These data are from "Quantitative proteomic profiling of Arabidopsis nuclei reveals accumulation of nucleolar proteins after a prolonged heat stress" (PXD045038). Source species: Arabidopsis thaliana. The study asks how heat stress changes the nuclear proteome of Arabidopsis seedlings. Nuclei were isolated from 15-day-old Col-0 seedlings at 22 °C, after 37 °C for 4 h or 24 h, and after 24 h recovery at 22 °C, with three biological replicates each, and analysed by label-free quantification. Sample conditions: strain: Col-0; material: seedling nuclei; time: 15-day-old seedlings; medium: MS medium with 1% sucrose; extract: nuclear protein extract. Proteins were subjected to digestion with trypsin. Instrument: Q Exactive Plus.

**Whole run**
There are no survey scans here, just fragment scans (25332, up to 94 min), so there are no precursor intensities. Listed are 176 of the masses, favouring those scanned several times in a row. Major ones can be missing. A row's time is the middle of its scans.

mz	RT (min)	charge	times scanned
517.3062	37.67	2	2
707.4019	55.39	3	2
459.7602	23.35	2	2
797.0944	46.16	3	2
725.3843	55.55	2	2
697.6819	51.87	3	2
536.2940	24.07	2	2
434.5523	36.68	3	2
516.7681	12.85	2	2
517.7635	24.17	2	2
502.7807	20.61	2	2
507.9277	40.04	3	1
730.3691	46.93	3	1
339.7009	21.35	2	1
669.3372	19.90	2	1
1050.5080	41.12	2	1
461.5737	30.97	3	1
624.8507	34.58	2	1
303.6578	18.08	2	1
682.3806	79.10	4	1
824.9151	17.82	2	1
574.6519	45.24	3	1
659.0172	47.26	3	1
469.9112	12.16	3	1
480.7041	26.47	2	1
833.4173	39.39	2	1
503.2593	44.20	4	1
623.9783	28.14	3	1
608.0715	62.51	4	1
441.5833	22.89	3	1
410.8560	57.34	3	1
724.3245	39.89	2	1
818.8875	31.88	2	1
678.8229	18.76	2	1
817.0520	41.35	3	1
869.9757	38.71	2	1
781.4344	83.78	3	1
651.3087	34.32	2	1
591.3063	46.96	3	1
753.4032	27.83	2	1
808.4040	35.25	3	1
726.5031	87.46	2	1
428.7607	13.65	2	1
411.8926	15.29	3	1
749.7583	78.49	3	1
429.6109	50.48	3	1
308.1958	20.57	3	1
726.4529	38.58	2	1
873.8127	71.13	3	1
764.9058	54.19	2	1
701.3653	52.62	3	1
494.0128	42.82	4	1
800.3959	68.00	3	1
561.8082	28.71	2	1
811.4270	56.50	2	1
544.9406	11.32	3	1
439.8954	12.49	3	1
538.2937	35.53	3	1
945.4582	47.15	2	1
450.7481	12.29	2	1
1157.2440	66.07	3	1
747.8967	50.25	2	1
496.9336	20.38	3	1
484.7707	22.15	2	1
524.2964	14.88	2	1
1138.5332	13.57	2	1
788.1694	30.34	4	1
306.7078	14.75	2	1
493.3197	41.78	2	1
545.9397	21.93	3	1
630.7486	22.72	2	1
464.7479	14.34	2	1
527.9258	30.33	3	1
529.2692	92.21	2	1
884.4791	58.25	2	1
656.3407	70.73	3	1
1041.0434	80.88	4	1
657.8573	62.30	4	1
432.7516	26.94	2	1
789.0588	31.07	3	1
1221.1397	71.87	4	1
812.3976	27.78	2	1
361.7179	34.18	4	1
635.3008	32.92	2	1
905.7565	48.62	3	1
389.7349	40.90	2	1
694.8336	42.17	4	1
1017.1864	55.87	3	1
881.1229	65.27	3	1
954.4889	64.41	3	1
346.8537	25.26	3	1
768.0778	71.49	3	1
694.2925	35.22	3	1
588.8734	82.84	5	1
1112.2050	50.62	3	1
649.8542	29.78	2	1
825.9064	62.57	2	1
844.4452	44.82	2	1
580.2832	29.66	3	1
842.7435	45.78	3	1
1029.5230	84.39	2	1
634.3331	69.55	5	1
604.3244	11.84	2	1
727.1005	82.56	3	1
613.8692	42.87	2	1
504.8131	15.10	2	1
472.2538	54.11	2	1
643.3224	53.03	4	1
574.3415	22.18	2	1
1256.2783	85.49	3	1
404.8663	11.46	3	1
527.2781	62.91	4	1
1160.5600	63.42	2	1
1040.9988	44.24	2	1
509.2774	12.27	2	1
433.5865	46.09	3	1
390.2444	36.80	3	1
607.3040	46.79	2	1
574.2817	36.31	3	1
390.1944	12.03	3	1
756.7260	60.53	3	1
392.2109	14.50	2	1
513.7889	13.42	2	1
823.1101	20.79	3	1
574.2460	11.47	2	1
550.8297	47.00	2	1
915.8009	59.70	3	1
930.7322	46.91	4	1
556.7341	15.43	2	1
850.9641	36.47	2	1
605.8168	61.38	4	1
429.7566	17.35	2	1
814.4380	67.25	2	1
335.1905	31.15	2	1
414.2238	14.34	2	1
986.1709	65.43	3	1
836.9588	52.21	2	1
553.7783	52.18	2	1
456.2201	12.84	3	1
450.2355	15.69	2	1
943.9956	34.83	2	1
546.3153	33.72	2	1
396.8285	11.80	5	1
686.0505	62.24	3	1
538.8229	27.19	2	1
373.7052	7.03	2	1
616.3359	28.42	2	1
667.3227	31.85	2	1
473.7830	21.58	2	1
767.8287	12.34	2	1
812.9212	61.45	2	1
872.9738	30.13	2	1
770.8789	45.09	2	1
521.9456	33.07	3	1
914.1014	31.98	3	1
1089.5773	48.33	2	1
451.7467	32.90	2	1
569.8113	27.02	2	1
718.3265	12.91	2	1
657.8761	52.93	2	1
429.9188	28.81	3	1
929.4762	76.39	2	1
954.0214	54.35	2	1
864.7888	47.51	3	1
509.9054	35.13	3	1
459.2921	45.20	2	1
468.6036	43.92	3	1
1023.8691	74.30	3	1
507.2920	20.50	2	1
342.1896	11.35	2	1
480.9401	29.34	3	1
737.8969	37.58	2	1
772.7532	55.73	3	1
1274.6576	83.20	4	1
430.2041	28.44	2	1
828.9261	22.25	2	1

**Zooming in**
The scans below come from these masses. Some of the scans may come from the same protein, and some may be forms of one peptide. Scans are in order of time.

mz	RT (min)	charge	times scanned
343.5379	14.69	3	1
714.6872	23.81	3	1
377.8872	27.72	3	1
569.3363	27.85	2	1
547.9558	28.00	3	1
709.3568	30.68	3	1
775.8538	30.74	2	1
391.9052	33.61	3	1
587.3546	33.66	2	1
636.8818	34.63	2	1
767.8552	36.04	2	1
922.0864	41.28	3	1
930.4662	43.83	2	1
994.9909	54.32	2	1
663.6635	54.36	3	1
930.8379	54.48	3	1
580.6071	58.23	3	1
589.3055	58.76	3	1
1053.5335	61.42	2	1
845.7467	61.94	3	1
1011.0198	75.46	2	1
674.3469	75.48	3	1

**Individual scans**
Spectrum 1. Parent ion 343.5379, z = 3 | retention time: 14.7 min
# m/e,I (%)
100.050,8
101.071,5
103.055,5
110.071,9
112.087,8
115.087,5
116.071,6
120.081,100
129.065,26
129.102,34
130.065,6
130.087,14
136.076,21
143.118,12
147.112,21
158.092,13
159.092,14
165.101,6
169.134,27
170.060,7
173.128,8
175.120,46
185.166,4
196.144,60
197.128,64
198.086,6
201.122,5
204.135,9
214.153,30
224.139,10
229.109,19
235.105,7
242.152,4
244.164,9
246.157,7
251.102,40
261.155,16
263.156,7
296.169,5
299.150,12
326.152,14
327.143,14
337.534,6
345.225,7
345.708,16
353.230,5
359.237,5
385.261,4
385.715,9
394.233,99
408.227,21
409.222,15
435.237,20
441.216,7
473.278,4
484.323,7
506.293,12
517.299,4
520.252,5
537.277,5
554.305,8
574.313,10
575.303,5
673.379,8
Ranking:
- QIPVRPYR (0.99)
Assigned peaks: 394.233 -> y6++; 175.120 -> y1+; 136.076 -> immonium Y; 435.237 -> y3+; 345.708 -> y5++; 158.092 -> y1-NH3+; 574.313 -> y4-NH3+; 224.139 -> b2-H2O+; 673.379 -> y5-NH3+; 112.087 -> immonium R-NH3; 337.534 -> precursor-H2O+++; 353.230 -> int(PVR); 101.071 -> a1+; 242.152 -> b2+

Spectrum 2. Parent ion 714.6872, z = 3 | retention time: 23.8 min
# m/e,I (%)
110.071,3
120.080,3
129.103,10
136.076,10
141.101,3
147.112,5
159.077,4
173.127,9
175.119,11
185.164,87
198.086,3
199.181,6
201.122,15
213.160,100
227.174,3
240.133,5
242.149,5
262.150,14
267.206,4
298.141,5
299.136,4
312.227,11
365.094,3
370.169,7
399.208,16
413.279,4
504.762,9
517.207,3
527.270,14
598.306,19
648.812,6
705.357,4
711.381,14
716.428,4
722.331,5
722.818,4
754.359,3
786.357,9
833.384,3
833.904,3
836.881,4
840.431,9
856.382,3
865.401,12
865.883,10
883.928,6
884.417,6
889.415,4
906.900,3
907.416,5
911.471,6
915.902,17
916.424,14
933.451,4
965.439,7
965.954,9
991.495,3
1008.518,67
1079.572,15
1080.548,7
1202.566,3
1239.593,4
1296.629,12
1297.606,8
Ranking:
- VLVTGTGAM[+15.9949]GC[+57.0215]APAELAQHSR (0.99)
Assigned peaks: 213.160 -> b2+; 185.164 -> a2+; 1008.518 -> y9+; 598.306 -> y5+; 915.902 -> y18++; 399.208 -> y3+; 201.122 -> int(VT); 1079.572 -> y10+; 711.381 -> y6+; 527.270 -> y4+; 262.150 -> y2+; 865.401 -> y17++; 1296.629 -> y12+; 312.227 -> b3+; 175.119 -> y1+; 840.431 -> y7+; 504.762 -> y9++; 173.127 -> int(VT-CO); 786.357 -> y15++; 965.439 -> y19++; 648.812 -> y12++; 911.471 -> y8+; 722.331 -> y13++; 240.133 -> int(APA); 907.416 -> y18-NH3++; 298.141 -> int(PAE); 413.279 -> b4+; 836.881 -> y16++; 159.077 -> int(TG); 1239.593 -> y11+; 933.451 -> y19-CH4SO++; 991.495 -> y9-NH3+; 110.071 -> immonium H; 906.900 -> y18-H2O++; 856.382 -> y17-H2O++; 754.359 -> y15-CH4SO++; 365.094 -> int(M[+15.9949]GC[+57.0215])

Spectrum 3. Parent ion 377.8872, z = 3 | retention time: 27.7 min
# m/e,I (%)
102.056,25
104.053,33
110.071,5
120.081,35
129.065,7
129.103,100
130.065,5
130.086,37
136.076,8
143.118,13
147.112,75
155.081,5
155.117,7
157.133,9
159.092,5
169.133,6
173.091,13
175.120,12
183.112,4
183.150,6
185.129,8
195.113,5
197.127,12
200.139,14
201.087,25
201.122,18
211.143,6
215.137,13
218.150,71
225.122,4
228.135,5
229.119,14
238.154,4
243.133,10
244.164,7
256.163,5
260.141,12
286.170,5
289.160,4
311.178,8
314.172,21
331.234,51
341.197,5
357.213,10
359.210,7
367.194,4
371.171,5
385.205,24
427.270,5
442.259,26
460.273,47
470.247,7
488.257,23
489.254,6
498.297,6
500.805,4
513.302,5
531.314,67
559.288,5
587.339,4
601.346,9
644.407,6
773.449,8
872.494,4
Ranking:
- MKVEIAELAK (0.99)
Assigned peaks: 129.103 -> y1-H2O+; 147.112 -> y1+; 218.150 -> y2+; 531.314 -> y5+; 331.234 -> y3+; 460.273 -> y4+; 130.086 -> y1-NH3+; 104.053 -> immonium M; 442.259 -> y4-H2O+; 102.056 -> immonium E; 201.087 -> int(AE); 385.205 -> int(AELA); 488.257 -> b4+; 314.172 -> int(EIA); 201.122 -> y2-NH3+; 200.139 -> y2-H2O+; 229.119 -> int(VE); 173.091 -> int(AE-CO); 215.137 -> int(EI-CO); 260.141 -> b2+; 357.213 -> int(KVE); 243.133 -> int(EI); 157.133 -> int(IA-CO); 601.346 -> b5+; 773.449 -> y7+; 185.129 -> int(IA); 359.210 -> b3+; 470.247 -> b4-H2O+; 644.407 -> y6+; 341.197 -> b3-H2O+; 513.302 -> y5-H2O+; 500.805 -> y9++; 872.494 -> y8+; 225.122 -> int(EI-H2O)

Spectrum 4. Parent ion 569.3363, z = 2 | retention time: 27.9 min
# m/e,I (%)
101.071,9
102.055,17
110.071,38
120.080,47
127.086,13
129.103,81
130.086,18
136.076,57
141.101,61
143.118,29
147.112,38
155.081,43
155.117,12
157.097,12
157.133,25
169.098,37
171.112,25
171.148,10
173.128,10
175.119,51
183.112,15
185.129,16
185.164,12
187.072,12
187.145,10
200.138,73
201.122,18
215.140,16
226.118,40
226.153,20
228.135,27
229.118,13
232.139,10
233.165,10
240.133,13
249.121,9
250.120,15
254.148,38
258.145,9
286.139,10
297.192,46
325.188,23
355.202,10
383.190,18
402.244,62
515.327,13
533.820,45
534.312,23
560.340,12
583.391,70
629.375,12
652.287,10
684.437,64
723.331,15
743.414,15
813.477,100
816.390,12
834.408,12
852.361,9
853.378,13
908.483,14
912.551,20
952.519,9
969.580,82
Ranking: no reliable match
Seems to contain ions of: EGVIQHSTINNLGIGR [z=3] - 175.119 -> y1+; 187.072 -> b2+; 232.139 -> y2+; 286.139 -> b3+; 402.244 -> y4+; 515.327 -> y5+; 629.375 -> y6+; 743.414 -> y7+

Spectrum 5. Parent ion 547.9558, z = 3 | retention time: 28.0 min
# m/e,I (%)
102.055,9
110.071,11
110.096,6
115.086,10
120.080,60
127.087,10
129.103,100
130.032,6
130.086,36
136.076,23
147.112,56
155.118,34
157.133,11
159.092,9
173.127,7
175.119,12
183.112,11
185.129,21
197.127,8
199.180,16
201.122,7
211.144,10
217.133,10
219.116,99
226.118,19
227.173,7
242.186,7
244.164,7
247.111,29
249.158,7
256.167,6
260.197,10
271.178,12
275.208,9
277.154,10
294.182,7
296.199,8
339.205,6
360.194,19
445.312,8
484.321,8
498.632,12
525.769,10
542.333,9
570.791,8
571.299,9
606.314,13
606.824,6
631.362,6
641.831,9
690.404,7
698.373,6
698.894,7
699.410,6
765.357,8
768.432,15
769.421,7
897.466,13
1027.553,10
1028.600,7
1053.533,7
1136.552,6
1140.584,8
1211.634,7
Ranking:
- M[+15.9949]VLAASGVEHEELLK (0.98)
Assigned peaks: 129.103 -> y1-H2O+; 219.116 -> a2+; 147.112 -> y1+; 130.086 -> y1-NH3+; 247.111 -> b2+; 360.194 -> b3+; 768.432 -> y6+; 897.466 -> y7+; 606.314 -> y11++; 183.112 -> b2-CH4SO+; 110.071 -> immonium H; 260.197 -> y2+; 102.055 -> immonium E; 641.831 -> y12++; 1140.584 -> y10+; 570.791 -> y10++; 242.186 -> y2-H2O+; 1211.634 -> y11+; 631.362 -> y5+; 698.373 -> y13++; 256.167 -> int(LAA)

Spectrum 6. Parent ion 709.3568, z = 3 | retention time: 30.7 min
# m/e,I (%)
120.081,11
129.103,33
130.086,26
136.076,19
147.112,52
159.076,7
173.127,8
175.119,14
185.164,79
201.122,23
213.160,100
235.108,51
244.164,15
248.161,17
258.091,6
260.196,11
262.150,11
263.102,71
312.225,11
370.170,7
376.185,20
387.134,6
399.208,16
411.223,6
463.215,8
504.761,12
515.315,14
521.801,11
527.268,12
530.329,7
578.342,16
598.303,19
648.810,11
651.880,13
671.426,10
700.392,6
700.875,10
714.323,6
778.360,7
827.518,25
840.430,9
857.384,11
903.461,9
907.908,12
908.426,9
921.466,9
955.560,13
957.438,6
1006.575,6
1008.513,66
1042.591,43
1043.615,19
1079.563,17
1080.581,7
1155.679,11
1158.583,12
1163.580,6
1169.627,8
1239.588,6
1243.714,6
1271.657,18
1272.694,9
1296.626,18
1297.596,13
Against scan 2, this peptide measures about 15.99 Da lighter. Shared peaks include scan 2's y5+, y7+, y9+, y9++, y10+, y11+, y12+ and y12++. Moved by the same mass, divided by the ion's charge: scan 2's y13++ to 714.323, y15++ to 778.360, y18++ to 907.908, y19++ to 957.438.
Ranking:
- VLVTGTGAMGC[+57.0215]APAELAQHSR (0.99)
Assigned peaks: 213.160 -> b2+; 185.164 -> a2+; 1008.513 -> y9+; 598.303 -> y5+; 1296.626 -> y12+; 1079.563 -> y10+; 399.208 -> y3+; 175.119 -> y1+; 504.761 -> y9++; 527.268 -> y4+; 907.908 -> y18++; 648.810 -> y12++; 857.384 -> y17++; 262.150 -> y2+; 312.225 -> b3+; 840.430 -> y7+; 778.360 -> y15++; 1239.588 -> y11+; 957.438 -> y19++; 714.323 -> y13++; 411.223 -> int(PAEL)

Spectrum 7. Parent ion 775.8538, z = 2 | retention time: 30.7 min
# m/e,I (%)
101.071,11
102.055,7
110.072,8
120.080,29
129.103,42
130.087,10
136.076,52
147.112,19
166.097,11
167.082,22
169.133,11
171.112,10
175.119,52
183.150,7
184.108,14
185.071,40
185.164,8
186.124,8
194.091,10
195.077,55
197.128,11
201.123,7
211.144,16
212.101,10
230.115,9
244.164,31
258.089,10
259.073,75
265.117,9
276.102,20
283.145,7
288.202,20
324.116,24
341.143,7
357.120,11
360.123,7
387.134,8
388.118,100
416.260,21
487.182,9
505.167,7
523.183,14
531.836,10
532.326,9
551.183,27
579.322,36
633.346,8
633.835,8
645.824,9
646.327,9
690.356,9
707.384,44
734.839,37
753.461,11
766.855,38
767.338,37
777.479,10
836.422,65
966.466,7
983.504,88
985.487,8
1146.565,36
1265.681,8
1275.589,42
Ranking:
- QM[+15.9949]EYFEQYQLR (0.99)
Assigned peaks: 388.118 -> b3-NH3+; 983.504 -> y7+; 259.073 -> b2-NH3+; 836.422 -> y6+; 136.076 -> immonium Y; 175.119 -> y1+; 707.384 -> y5+; 1275.589 -> y9+; 766.855 -> precursor-H2O++; 767.338 -> precursor-NH3++; 1146.565 -> y8+; 579.322 -> y4+; 120.080 -> immonium F; 551.183 -> b4-NH3+; 416.260 -> y3+; 276.102 -> b2+; 288.202 -> y2+; 101.071 -> a1+; 258.089 -> b2-H2O+; 212.101 -> b2-CH4SO+; 690.356 -> y5-NH3+; 387.134 -> b3-H2O+; 341.143 -> b3-CH4SO+; 102.055 -> immonium E; 966.466 -> y7-NH3+

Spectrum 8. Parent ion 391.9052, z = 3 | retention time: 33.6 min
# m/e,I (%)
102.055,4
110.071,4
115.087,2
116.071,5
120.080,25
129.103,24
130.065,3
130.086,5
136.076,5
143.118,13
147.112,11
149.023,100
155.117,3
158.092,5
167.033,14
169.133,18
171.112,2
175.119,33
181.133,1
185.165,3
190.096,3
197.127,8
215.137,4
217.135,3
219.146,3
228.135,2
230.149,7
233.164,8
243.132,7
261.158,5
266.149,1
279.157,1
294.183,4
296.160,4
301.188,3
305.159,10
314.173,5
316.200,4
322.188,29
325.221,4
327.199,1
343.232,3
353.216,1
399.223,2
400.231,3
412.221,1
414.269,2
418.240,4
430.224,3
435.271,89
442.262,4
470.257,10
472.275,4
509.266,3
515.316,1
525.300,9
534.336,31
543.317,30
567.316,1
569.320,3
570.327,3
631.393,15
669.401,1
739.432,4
Ranking:
- TKIEAPVLFR (0.99)
Assigned peaks: 435.271 -> y3+; 175.119 -> y1+; 534.336 -> y4+; 543.317 -> b5+; 322.188 -> y2+; 120.080 -> immonium F; 169.133 -> int(PV-CO); 631.393 -> y5+; 305.159 -> y2-NH3+; 525.300 -> b5-H2O+; 197.127 -> int(PV); 233.164 -> int(LF-CO); 230.149 -> b2+; 243.132 -> int(IE); 158.092 -> y1-NH3+; 314.173 -> int(IEA); 261.158 -> int(LF); 472.275 -> b4+; 316.200 -> y5++; 102.055 -> immonium E; 296.160 -> int(IEA-H2O); 418.240 -> y3-NH3+; 739.432 -> b7+; 442.262 -> int(KIEA); 325.221 -> b3-H2O+; 215.137 -> int(IE-CO); 343.232 -> b3+; 515.316 -> a5+

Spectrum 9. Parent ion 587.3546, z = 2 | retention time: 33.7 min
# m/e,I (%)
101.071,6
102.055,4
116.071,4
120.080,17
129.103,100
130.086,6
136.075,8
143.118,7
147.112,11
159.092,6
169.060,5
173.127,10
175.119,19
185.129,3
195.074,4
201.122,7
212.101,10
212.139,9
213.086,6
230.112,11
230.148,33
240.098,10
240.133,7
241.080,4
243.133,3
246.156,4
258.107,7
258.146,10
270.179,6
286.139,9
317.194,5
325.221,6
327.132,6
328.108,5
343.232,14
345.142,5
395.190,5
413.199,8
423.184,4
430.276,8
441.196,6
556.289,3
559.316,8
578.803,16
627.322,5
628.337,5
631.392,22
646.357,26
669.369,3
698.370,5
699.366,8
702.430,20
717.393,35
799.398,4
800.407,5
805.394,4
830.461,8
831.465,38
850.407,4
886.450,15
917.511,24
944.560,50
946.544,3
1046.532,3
Same neutral mass as scan 8, at another charge and at about the same time. The peaks in common include scan 8's b2+, b3+, y1+ and y5+.
Ranking:
- TKIEAPVLFR (0.99)
Assigned peaks: 944.560 -> y8+; 831.465 -> y7+; 230.148 -> b2+; 631.392 -> y5+; 702.430 -> y6+; 175.119 -> y1+; 120.080 -> immonium F; 343.232 -> b3+; 212.139 -> b2-H2O+; 325.221 -> b3-H2O+; 102.055 -> immonium E

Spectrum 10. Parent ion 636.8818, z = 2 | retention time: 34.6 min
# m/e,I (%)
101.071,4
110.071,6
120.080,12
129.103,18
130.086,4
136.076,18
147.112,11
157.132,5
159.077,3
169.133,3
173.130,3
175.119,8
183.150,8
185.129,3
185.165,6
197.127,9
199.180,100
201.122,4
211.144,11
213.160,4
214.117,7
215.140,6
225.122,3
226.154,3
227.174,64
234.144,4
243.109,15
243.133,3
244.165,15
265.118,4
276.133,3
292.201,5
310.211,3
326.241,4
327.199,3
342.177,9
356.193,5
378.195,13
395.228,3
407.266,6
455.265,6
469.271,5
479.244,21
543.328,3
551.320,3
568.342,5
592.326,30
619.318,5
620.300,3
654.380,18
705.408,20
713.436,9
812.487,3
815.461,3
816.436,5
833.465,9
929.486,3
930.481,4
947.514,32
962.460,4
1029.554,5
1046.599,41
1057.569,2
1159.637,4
Ranking:
- IIVNQILTGSSK (0.99)
Assigned peaks: 199.180 -> a2+; 227.174 -> b2+; 947.514 -> y9+; 592.326 -> y6+; 479.244 -> y5+; 705.408 -> y7+; 129.103 -> y1-H2O+; 243.109 -> int(NQ); 378.195 -> y4+; 147.112 -> y1+; 833.465 -> y8+; 342.177 -> int(VNQ); 197.127 -> int(LT-H2O); 214.117 -> int(VN); 185.165 -> int(IV-CO); 215.140 -> int(LT); 356.193 -> int(NQI); 1029.554 -> y10-NH3+; 816.436 -> y8-NH3+; 568.342 -> b5+; 469.271 -> int(NQIL); 213.160 -> int(IV); 930.481 -> y9-NH3+; 130.086 -> y1-NH3+; 101.071 -> immonium Q; 326.241 -> b3+; 234.144 -> y2+; 159.077 -> int(TG); 327.199 -> int(IVN); 551.320 -> b5-NH3+; 815.461 -> y8-H2O+

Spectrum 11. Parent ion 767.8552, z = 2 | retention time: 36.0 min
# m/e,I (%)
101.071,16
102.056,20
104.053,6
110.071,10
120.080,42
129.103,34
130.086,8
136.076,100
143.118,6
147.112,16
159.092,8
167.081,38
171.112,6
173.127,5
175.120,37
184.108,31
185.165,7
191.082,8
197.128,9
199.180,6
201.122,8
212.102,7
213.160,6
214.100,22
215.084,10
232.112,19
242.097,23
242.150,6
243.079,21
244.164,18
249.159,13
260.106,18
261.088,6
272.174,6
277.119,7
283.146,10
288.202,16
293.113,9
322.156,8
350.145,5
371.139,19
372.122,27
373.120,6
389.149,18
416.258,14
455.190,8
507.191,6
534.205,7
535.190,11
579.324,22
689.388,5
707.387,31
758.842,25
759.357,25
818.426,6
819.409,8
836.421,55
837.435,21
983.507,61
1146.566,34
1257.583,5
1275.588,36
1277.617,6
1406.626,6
Compared with scan 7, the neutral mass is about 16.00 Da lighter. The peaks in common include scan 7's y2+, y3+, y4+, y5+, y6+, y7+, y8+ and y9+. Moved by the same mass: that scan's b2+ to 260.106.
Ranking:
- QMEYFEQYQLR (0.99)
Assigned peaks: 136.076 -> immonium Y; 983.507 -> y7+; 836.421 -> y6+; 120.080 -> immonium F; 175.120 -> y1+; 1275.588 -> y9+; 1146.566 -> y8+; 707.387 -> y5+; 372.122 -> b3-NH3+; 758.842 -> precursor-H2O++; 242.097 -> b2-H2O+; 579.324 -> y4+; 243.079 -> b2-NH3+; 102.056 -> immonium E; 232.112 -> a2+; 371.139 -> b3-H2O+; 389.149 -> b3+; 260.106 -> b2+; 101.071 -> a1+; 288.202 -> y2+; 416.258 -> y3+; 535.190 -> b4-NH3+; 293.113 -> int(EY); 819.409 -> y6-NH3+; 534.205 -> b4-H2O+; 277.119 -> int(FE); 104.053 -> immonium M; 1406.626 -> y10+; 261.088 -> int(ME); 818.426 -> y6-H2O+; 242.150 -> int(QL); 1257.583 -> y9-H2O+

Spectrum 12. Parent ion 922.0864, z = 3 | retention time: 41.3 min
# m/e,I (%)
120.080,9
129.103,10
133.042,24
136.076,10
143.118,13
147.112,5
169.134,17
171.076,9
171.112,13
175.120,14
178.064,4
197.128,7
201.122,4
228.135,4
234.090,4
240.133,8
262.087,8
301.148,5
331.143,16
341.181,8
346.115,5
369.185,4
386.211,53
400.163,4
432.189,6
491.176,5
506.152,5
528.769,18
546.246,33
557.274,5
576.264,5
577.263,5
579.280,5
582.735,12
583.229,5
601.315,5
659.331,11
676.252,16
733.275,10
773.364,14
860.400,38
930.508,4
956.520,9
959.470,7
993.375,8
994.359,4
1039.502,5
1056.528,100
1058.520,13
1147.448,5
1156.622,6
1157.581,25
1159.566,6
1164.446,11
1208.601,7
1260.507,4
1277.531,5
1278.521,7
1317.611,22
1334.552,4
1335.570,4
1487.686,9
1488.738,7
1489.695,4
Ranking:
- VAC[+57.0215]C[+57.0215]GQGPYNGIGLC[+57.0215]TPVSNLC[+57.0215]PNR (0.99)
Assigned peaks: 1056.528 -> y9+; 386.211 -> y3+; 860.400 -> y7+; 546.246 -> y4+; 1157.581 -> y10+; 133.042 -> immonium C(cam); 1317.611 -> y11+; 528.769 -> y9++; 169.134 -> int(PV-CO); 676.252 -> b6+; 331.143 -> b3+; 773.364 -> y6+; 175.120 -> y1+; 143.118 -> a2+; 171.112 -> b2+; 659.331 -> y5+; 1164.446 -> b11+; 136.076 -> immonium Y; 733.275 -> b7+; 1487.686 -> y13+; 262.087 -> int(C[+57.0215]T); 993.375 -> b9+; 197.128 -> int(PV); 959.470 -> y8+; 432.189 -> int(GPYN); 579.280 -> y10++; 346.115 -> int(C[+57.0215]GQ); 1277.531 -> b12+; 491.176 -> b4+; 301.148 -> int(VSN); 1039.502 -> y9-NH3+; 1147.448 -> b11-NH3+; 234.090 -> int(C[+57.0215]T-CO); 1334.552 -> b13+; 228.135 -> int(NL); 369.185 -> y3-NH3+; 1260.507 -> b12-NH3+

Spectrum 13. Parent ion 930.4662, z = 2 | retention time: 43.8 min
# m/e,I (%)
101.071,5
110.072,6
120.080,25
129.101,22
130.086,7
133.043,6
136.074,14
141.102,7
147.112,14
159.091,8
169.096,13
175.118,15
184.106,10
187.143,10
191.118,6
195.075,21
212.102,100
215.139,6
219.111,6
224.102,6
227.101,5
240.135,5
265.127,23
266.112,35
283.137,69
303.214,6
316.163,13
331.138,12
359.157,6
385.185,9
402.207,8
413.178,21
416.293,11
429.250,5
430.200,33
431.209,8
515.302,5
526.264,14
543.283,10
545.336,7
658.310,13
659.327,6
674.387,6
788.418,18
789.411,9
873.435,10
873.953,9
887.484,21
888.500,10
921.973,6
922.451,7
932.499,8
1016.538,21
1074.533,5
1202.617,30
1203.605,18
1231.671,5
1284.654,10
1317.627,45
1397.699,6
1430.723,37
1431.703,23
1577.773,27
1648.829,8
Ranking:
- NPAFLDWEVNEELRK (0.99)
Assigned peaks: 212.102 -> b2+; 283.137 -> b3+; 1317.627 -> y10+; 1430.723 -> y11+; 266.112 -> b3-NH3+; 430.200 -> b4+; 1202.617 -> y9+; 1577.773 -> y12+; 120.080 -> immonium F; 265.127 -> b3-H2O+; 129.101 -> y1-H2O+; 413.178 -> b4-NH3+; 1016.538 -> y8+; 887.484 -> y7+; 195.075 -> b2-NH3+; 788.418 -> y6+; 147.112 -> y1+; 526.264 -> b5-NH3+; 658.310 -> b6+; 169.096 -> int(PA); 316.163 -> int(PAF); 416.293 -> y3+; 543.283 -> b5+; 873.435 -> y14++; 184.106 -> a2+; 789.411 -> y12++; 159.091 -> immonium W; 1648.829 -> y13+; 402.207 -> a4+; 141.102 -> int(PA-CO); 130.086 -> y1-NH3+; 545.336 -> y4+; 921.973 -> precursor-NH3++; 191.118 -> int(AF-CO); 303.214 -> y2+; 219.111 -> int(AF); 674.387 -> y5+; 659.327 -> y10++; 429.250 -> int(PAFL)

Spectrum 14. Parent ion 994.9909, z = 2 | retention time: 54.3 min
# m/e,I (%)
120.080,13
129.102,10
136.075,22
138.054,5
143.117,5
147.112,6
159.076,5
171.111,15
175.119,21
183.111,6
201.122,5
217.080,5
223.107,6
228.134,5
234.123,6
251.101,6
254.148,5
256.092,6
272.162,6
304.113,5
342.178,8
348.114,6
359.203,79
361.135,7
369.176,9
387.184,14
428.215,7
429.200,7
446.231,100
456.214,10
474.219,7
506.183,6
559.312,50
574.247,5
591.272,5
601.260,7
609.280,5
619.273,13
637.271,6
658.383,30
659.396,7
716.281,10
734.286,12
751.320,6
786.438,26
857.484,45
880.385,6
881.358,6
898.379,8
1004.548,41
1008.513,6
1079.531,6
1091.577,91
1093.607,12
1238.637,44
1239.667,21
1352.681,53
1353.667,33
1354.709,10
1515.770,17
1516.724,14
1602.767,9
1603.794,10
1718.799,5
Ranking:
- LGTDSYNFSFAQVLSPSR (0.99)
Assigned peaks: 446.231 -> y4+; 1091.577 -> y10+; 359.203 -> y3+; 1352.681 -> y12+; 559.312 -> y5+; 857.484 -> y8+; 1238.637 -> y11+; 1004.548 -> y9+; 658.383 -> y6+; 786.438 -> y7+; 136.075 -> immonium Y; 175.119 -> y1+; 1515.770 -> y13+; 171.111 -> b2+; 387.184 -> b4+; 619.273 -> b6-H2O+; 120.080 -> immonium F; 734.286 -> b7-NH3+; 456.214 -> b5-H2O+; 1602.767 -> y14+; 369.176 -> b4-H2O+; 898.379 -> b8+; 342.178 -> y3-NH3+; 474.219 -> b5+; 361.135 -> int(GTDS); 429.200 -> y4-NH3+; 428.215 -> y4-H2O+; 223.107 -> int(SY-CO); 272.162 -> b3+; 880.385 -> b8-H2O+; 637.271 -> b6+; 881.358 -> b8-NH3+; 251.101 -> int(SY); 751.320 -> b7+; 183.111 -> int(LS-H2O); 159.076 -> int(GT); 609.280 -> a6+; 201.122 -> int(LS); 217.080 -> int(TD); 143.117 -> a2+; 254.148 -> b3-H2O+; 304.113 -> int(TDS); 228.134 -> int(QV)

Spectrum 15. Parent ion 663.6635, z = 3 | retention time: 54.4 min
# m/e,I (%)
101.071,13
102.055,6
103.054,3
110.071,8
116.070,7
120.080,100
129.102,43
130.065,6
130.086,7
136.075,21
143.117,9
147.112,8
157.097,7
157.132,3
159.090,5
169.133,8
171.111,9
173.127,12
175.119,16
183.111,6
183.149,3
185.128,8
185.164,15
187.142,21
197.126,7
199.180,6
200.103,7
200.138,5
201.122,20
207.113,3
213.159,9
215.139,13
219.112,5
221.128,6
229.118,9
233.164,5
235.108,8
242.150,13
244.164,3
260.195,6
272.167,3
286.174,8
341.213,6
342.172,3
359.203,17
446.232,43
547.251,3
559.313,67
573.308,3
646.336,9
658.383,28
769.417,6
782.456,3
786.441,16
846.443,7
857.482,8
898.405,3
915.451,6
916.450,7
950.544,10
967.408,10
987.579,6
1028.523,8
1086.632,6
Same neutral mass as scan 14, in a different charge state and at about the same time. The peaks in common include that scan's b2+, y1+, y3+, y4+, y5+, y6+, y7+ and y8+.
Ranking:
- LGTDSYNFSFAQVLSPSR (0.99)
Assigned peaks: 120.080 -> immonium F; 559.313 -> y5+; 446.232 -> y4+; 658.383 -> y6+; 136.075 -> immonium Y; 201.122 -> int(LS); 359.203 -> y3+; 786.441 -> y7+; 175.119 -> y1+; 185.164 -> int(VL-CO); 101.071 -> immonium Q; 173.127 -> int(LS-CO); 967.408 -> b9-H2O+; 171.111 -> b2+; 143.117 -> a2+; 213.159 -> int(VL); 235.108 -> int(FS); 857.482 -> y8+; 200.103 -> int(AQ); 341.213 -> int(QVL); 183.111 -> int(LS-H2O); 769.417 -> y7-NH3+; 219.112 -> int(FA); 244.164 -> a3+; 342.172 -> y3-NH3+; 898.405 -> b8+; 207.113 -> int(FS-CO)

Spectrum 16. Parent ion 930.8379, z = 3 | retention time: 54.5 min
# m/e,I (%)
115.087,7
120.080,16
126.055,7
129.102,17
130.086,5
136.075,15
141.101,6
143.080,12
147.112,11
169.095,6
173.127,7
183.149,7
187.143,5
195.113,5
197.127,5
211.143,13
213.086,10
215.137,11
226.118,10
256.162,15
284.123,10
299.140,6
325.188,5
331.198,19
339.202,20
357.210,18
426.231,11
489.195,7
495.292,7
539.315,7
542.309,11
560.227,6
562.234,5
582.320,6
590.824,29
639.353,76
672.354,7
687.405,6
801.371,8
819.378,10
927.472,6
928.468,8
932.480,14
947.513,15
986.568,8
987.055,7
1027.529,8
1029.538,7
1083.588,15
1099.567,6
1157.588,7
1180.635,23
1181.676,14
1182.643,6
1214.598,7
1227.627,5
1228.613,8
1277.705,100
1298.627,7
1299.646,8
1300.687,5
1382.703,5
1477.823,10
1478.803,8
Ranking:
- AALTSLDM[+15.9949]PLQGVSLPPPLADKVEPSK (0.99)
Assigned peaks: 1277.705 -> y12+; 639.353 -> y12++; 590.824 -> y11++; 1180.635 -> y11+; 339.202 -> b4-H2O+; 331.198 -> y3+; 357.210 -> b4+; 129.102 -> y1-H2O+; 1083.588 -> y10+; 256.162 -> b3+; 211.143 -> int(PL); 143.080 -> b2+; 426.231 -> b5-H2O+; 147.112 -> y1+; 215.137 -> int(LT); 542.309 -> y10++; 1477.823 -> y14+; 819.378 -> b8+; 801.371 -> b8-H2O+; 986.568 -> y9+; 672.354 -> b7+; 539.315 -> b6-H2O+; 115.087 -> a2+; 1157.588 -> b11+; 1029.538 -> b10+; 495.292 -> int(PLQGV); 183.149 -> int(PL-CO); 1214.598 -> b12+; 582.320 -> y11-NH3++; 687.405 -> y6+; 1382.703 -> b14-H2O+; 130.086 -> y1-NH3+; 195.113 -> int(PP); 187.143 -> int(LT-CO); 197.127 -> int(LT-H2O)

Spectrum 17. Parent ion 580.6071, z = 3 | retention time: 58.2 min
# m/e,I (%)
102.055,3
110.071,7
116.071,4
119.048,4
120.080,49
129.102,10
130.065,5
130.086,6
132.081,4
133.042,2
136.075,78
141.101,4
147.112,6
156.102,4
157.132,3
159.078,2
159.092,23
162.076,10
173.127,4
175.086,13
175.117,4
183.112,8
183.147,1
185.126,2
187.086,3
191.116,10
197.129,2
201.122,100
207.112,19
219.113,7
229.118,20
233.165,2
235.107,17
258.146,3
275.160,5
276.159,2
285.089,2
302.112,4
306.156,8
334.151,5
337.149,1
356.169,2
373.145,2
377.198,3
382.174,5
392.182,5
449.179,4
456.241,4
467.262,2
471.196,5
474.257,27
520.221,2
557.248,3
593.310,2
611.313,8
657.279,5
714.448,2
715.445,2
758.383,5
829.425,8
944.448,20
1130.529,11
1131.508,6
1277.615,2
Ranking:
- DLYAFWDAFHPTEK (0.99)
Assigned peaks: 201.122 -> a2+; 136.075 -> immonium Y; 120.080 -> immonium F; 474.257 -> y4+; 159.092 -> immonium W; 944.448 -> y8+; 229.118 -> b2+; 207.112 -> int(YA-CO); 235.107 -> int(YA); 1130.529 -> y9+; 191.116 -> int(AF-CO); 129.102 -> y1-H2O+; 829.425 -> y7+; 611.313 -> y5+; 306.156 -> y5++; 110.071 -> immonium H; 219.113 -> int(AF); 147.112 -> y1+; 130.086 -> y1-NH3+; 392.182 -> b3+; 758.383 -> y6+; 471.196 -> int(DAFH); 382.174 -> int(YAF); 456.241 -> y4-H2O+; 449.179 -> int(FWD); 302.112 -> int(WD); 557.248 -> y9-NH3++; 102.055 -> immonium E; 377.198 -> y3+; 258.146 -> y2-H2O+; 276.159 -> y2+; 593.310 -> y5-H2O+; 520.221 -> int(AFWD); 1277.615 -> y10+

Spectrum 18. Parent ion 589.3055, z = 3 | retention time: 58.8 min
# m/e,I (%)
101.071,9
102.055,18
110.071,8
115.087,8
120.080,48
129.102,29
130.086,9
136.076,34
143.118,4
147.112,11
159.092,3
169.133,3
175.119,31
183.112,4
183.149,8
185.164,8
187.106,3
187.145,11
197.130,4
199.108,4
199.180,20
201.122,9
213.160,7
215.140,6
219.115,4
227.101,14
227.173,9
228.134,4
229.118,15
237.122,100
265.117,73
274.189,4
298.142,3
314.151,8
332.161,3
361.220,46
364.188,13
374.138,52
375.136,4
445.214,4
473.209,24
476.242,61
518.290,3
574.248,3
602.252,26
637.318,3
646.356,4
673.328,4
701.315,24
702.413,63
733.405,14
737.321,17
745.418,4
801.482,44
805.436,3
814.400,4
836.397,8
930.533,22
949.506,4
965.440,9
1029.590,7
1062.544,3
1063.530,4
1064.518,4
Ranking:
- TYVPEM[+15.9949]VEVLIDSVR (0.99)
Assigned peaks: 237.122 -> a2+; 265.117 -> b2+; 702.413 -> y6+; 476.242 -> y4+; 374.138 -> int(PEM[+15.9949]); 361.220 -> y3+; 801.482 -> y7+; 136.076 -> immonium Y; 175.119 -> y1+; 602.252 -> int(PEM[+15.9949]VE); 701.315 -> int(PEM[+15.9949]VEV); 473.209 -> int(VPEM[+15.9949]); 930.533 -> y8+; 102.055 -> immonium E; 737.321 -> b6+; 229.118 -> int(VE); 227.101 -> int(PE); 364.188 -> b3+; 201.122 -> int(VE-CO); 965.440 -> b8+; 836.397 -> b7+; 185.164 -> int(VL-CO); 1029.590 -> y9+; 213.160 -> int(VL); 199.108 -> int(PE-CO); 1064.518 -> b9+; 197.130 -> int(VP); 274.189 -> y2+; 169.133 -> int(VP-CO)

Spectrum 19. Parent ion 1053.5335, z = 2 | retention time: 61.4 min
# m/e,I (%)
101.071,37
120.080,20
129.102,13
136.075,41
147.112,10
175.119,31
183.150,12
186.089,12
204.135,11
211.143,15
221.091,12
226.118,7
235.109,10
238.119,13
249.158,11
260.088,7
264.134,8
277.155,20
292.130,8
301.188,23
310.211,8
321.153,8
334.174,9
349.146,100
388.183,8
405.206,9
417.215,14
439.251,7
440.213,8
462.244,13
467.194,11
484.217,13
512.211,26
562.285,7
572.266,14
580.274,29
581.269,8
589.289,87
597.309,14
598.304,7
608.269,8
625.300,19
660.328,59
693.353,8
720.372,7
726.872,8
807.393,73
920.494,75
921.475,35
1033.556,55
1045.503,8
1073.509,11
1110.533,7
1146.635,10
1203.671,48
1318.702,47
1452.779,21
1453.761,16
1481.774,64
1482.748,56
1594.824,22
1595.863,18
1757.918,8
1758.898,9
Ranking:
- YGQYLYDGLIIFAPSTER (0.99)
Assigned peaks: 349.146 -> b3+; 589.289 -> y5+; 920.494 -> y8+; 807.393 -> y7+; 1481.774 -> y13+; 660.328 -> y6+; 1033.556 -> y9+; 1203.671 -> y11+; 1318.702 -> y12+; 136.075 -> immonium Y; 101.071 -> immonium Q; 175.119 -> y1+; 512.211 -> b4+; 1594.824 -> y14+; 277.155 -> int(YL); 120.080 -> immonium F; 625.300 -> b5+; 572.266 -> y5-NH3+; 484.217 -> a4+; 221.091 -> b2+; 1073.509 -> b9+; 249.158 -> int(YL-CO); 1146.635 -> y10+; 405.206 -> y3+; 608.269 -> b5-NH3+; 292.130 -> int(QY); 321.153 -> a3+; 440.213 -> int(YLY); 264.134 -> int(QY-CO); 1757.918 -> y15+; 388.183 -> y3-NH3+

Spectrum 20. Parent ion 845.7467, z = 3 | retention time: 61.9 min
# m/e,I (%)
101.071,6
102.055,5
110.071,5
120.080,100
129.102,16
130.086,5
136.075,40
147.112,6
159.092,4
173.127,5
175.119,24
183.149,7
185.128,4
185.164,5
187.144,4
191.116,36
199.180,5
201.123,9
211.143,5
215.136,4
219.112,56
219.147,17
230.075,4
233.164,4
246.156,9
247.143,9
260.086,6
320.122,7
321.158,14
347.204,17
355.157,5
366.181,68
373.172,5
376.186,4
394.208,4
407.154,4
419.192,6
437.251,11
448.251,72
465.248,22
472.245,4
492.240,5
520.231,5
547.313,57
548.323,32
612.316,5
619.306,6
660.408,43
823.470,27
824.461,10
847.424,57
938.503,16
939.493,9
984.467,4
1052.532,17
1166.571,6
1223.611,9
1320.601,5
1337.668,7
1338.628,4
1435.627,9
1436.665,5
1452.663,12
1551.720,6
Ranking:
- AFFVFGDSLVDNGNNDYLVTTAR (0.99)
Assigned peaks: 120.080 -> immonium F; 448.251 -> y4+; 366.181 -> b3+; 547.313 -> y5+; 219.112 -> b2+; 660.408 -> y6+; 136.075 -> immonium Y; 191.116 -> a2+; 823.470 -> y7+; 175.119 -> y1+; 465.248 -> b4+; 347.204 -> y3+; 1052.532 -> y9+; 219.147 -> int(FV-CO); 938.503 -> y8+; 1452.663 -> y13+; 437.251 -> a4+; 247.143 -> int(FV); 201.123 -> int(SL); 246.156 -> y2+; 1435.627 -> y13-NH3+; 1223.611 -> y11+; 320.122 -> int(FGD); 1337.668 -> y12+; 1166.571 -> y10+; 260.086 -> int(GDS); 419.192 -> int(VFGD); 1551.720 -> y14+; 1320.601 -> y12-NH3+; 373.172 -> int(GDSL); 173.127 -> int(SL-CO); 612.316 -> b5+; 230.075 -> int(DN); 984.467 -> b9+; 407.154 -> int(FGDS)

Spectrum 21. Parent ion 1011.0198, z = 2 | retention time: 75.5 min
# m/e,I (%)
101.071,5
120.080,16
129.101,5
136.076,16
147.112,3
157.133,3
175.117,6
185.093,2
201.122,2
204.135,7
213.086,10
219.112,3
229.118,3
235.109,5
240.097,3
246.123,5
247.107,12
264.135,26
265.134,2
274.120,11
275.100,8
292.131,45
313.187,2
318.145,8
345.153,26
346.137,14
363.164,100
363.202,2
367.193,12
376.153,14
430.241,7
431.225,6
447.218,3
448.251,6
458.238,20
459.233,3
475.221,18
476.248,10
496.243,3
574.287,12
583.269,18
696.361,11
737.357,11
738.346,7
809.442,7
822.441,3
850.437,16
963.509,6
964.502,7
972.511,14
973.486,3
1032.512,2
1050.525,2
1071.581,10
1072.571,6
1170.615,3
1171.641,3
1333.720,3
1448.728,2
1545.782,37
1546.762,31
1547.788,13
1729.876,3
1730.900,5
Ranking:
- QYALPDYVVYLISEYGK (0.99)
Assigned peaks: 363.164 -> b3+; 292.131 -> b2+; 1545.782 -> y13+; 264.135 -> a2+; 345.153 -> b3-H2O+; 458.238 -> b4-H2O+; 475.221 -> int(PDYV); 583.269 -> y5+; 136.076 -> immonium Y; 376.153 -> int(PDY); 346.137 -> b3-NH3+; 972.511 -> y8+; 574.287 -> int(PDYVV); 367.193 -> y3+; 696.361 -> y6+; 274.120 -> b2-H2O+; 1071.581 -> y9+; 476.248 -> b4+; 213.086 -> int(PD); 275.100 -> b2-NH3+; 809.442 -> y7+; 204.135 -> y2+; 101.071 -> a1+; 129.101 -> y1-H2O+; 235.109 -> int(YA); 496.243 -> y4+; 1729.876 -> y15+; 1333.720 -> y11+; 147.112 -> y1+; 1032.512 -> b9-NH3+; 185.093 -> int(PD-CO); 201.122 -> int(IS); 1448.728 -> y12+

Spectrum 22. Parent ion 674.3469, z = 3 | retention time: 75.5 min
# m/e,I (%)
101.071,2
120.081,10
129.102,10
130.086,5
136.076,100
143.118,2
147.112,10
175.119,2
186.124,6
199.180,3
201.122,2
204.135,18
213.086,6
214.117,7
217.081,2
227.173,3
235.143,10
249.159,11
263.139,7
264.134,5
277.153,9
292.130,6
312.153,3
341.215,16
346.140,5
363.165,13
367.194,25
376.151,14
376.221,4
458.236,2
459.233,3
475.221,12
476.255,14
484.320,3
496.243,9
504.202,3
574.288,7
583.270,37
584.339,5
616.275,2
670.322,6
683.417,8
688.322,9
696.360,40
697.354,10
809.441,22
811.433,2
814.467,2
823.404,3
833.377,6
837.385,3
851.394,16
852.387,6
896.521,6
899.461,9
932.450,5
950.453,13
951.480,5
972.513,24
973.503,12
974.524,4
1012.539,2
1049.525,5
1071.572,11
The same neutral mass as scan 21, at another charge and at about the same time. Recurring here: that scan's y2+, y3+, y4+, y5+, y6+, y7+, y8+ and y9+.
Ranking:
- QYALPDYVVYLISEYGK (0.99)
Assigned peaks: 136.076 -> immonium Y; 696.360 -> y6+; 583.270 -> y5+; 367.194 -> y3+; 972.513 -> y8+; 809.441 -> y7+; 204.135 -> y2+; 851.394 -> b7+; 476.255 -> b4+; 376.151 -> int(PDY); 950.453 -> b8+; 363.165 -> b3+; 475.221 -> int(PDYV); 1071.572 -> y9+; 249.159 -> int(YL-CO); 235.143 -> int(YV-CO); 129.102 -> y1-H2O+; 147.112 -> y1+; 688.322 -> b6+; 277.153 -> int(YL); 496.243 -> y4+; 574.288 -> int(PDYVV); 263.139 -> int(YV); 292.130 -> b2+; 833.377 -> b7-H2O+; 213.086 -> int(PD); 186.124 -> y2-H2O+; 670.322 -> b6-H2O+; 346.140 -> b3-NH3+; 932.450 -> b8-H2O+; 264.134 -> a2+; 1049.525 -> b9+; 130.086 -> y1-NH3+; 376.221 -> int(VYL); 199.180 -> int(LI-CO); 227.173 -> int(LI); 823.404 -> a7+; 458.236 -> b4-H2O+; 101.071 -> a1+; 201.122 -> int(IS); 217.081 -> int(SE)

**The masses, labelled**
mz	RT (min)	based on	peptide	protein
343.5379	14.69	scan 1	QIPVRPYR	OST48
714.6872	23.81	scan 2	VLVTGTGAM[+15.9949]GC[+57.0215]APAELAQHSR	LTL1
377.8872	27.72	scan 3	MKVEIAELAK	MPPalpha1
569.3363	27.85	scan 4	unassigned	-
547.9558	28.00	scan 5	M[+15.9949]VLAASGVEHEELLK	MPPalpha1
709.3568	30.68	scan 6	VLVTGTGAMGC[+57.0215]APAELAQHSR	LTL1
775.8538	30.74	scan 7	QM[+15.9949]EYFEQYQLR	LTL1
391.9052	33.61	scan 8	TKIEAPVLFR	OST48
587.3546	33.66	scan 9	TKIEAPVLFR	OST48
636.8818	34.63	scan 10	IIVNQILTGSSK	LTL1
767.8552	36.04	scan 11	QMEYFEQYQLR	LTL1
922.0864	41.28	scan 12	VAC[+57.0215]C[+57.0215]GQGPYNGIGLC[+57.0215]TPVSNLC[+57.0215]PNR	LTL1
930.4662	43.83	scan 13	NPAFLDWEVNEELRK	MPPalpha1 (or a close relative)
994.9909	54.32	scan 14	LGTDSYNFSFAQVLSPSR	CAS
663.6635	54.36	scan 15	LGTDSYNFSFAQVLSPSR	CAS
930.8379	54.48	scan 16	AALTSLDM[+15.9949]PLQGVSLPPPLADKVEPSK	MPPalpha1
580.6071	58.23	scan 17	DLYAFWDAFHPTEK	LTL1
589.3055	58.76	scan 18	TYVPEM[+15.9949]VEVLIDSVR	MPPalpha1 (or a close relative)
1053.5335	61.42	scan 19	YGQYLYDGLIIFAPSTER	OST48
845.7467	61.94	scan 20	AFFVFGDSLVDNGNNDYLVTTAR	LTL1
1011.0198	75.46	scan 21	QYALPDYVVYLISEYGK	LTL1
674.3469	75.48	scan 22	QYALPDYVVYLISEYGK	LTL1

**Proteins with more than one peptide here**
- Scans 1, 8, 9 and 19: 3 peptides of Dolichyl-diphosphooligosaccharide--protein glycosyltransferase 48 kDa subunit (OST48, Q944K2). These scans cover residues 75-92, 176-185 and 394-401 of its 437 residues.
- Scans 2, 6, 7, 10, 11, 12, 17, 20, 21 and 22: 7 peptides of GDSL esterase/lipase LTL1 (LTL1, Q9M8Y5). These scans cover residues 29-51, 132-142, 185-201, 214-234, 295-333 and 337-348 of its 366 residues.
- Scans 3, 5, 13, 16 and 18: 5 peptides of Probable mitochondrial-processing peptidase subunit alpha-1, mitochondrial (MPPalpha1, Q9ZU25). These scans cover residues 51-77, 168-207 and 258-272 of its 503 residues. 2 of the peptides could also come from a close relative.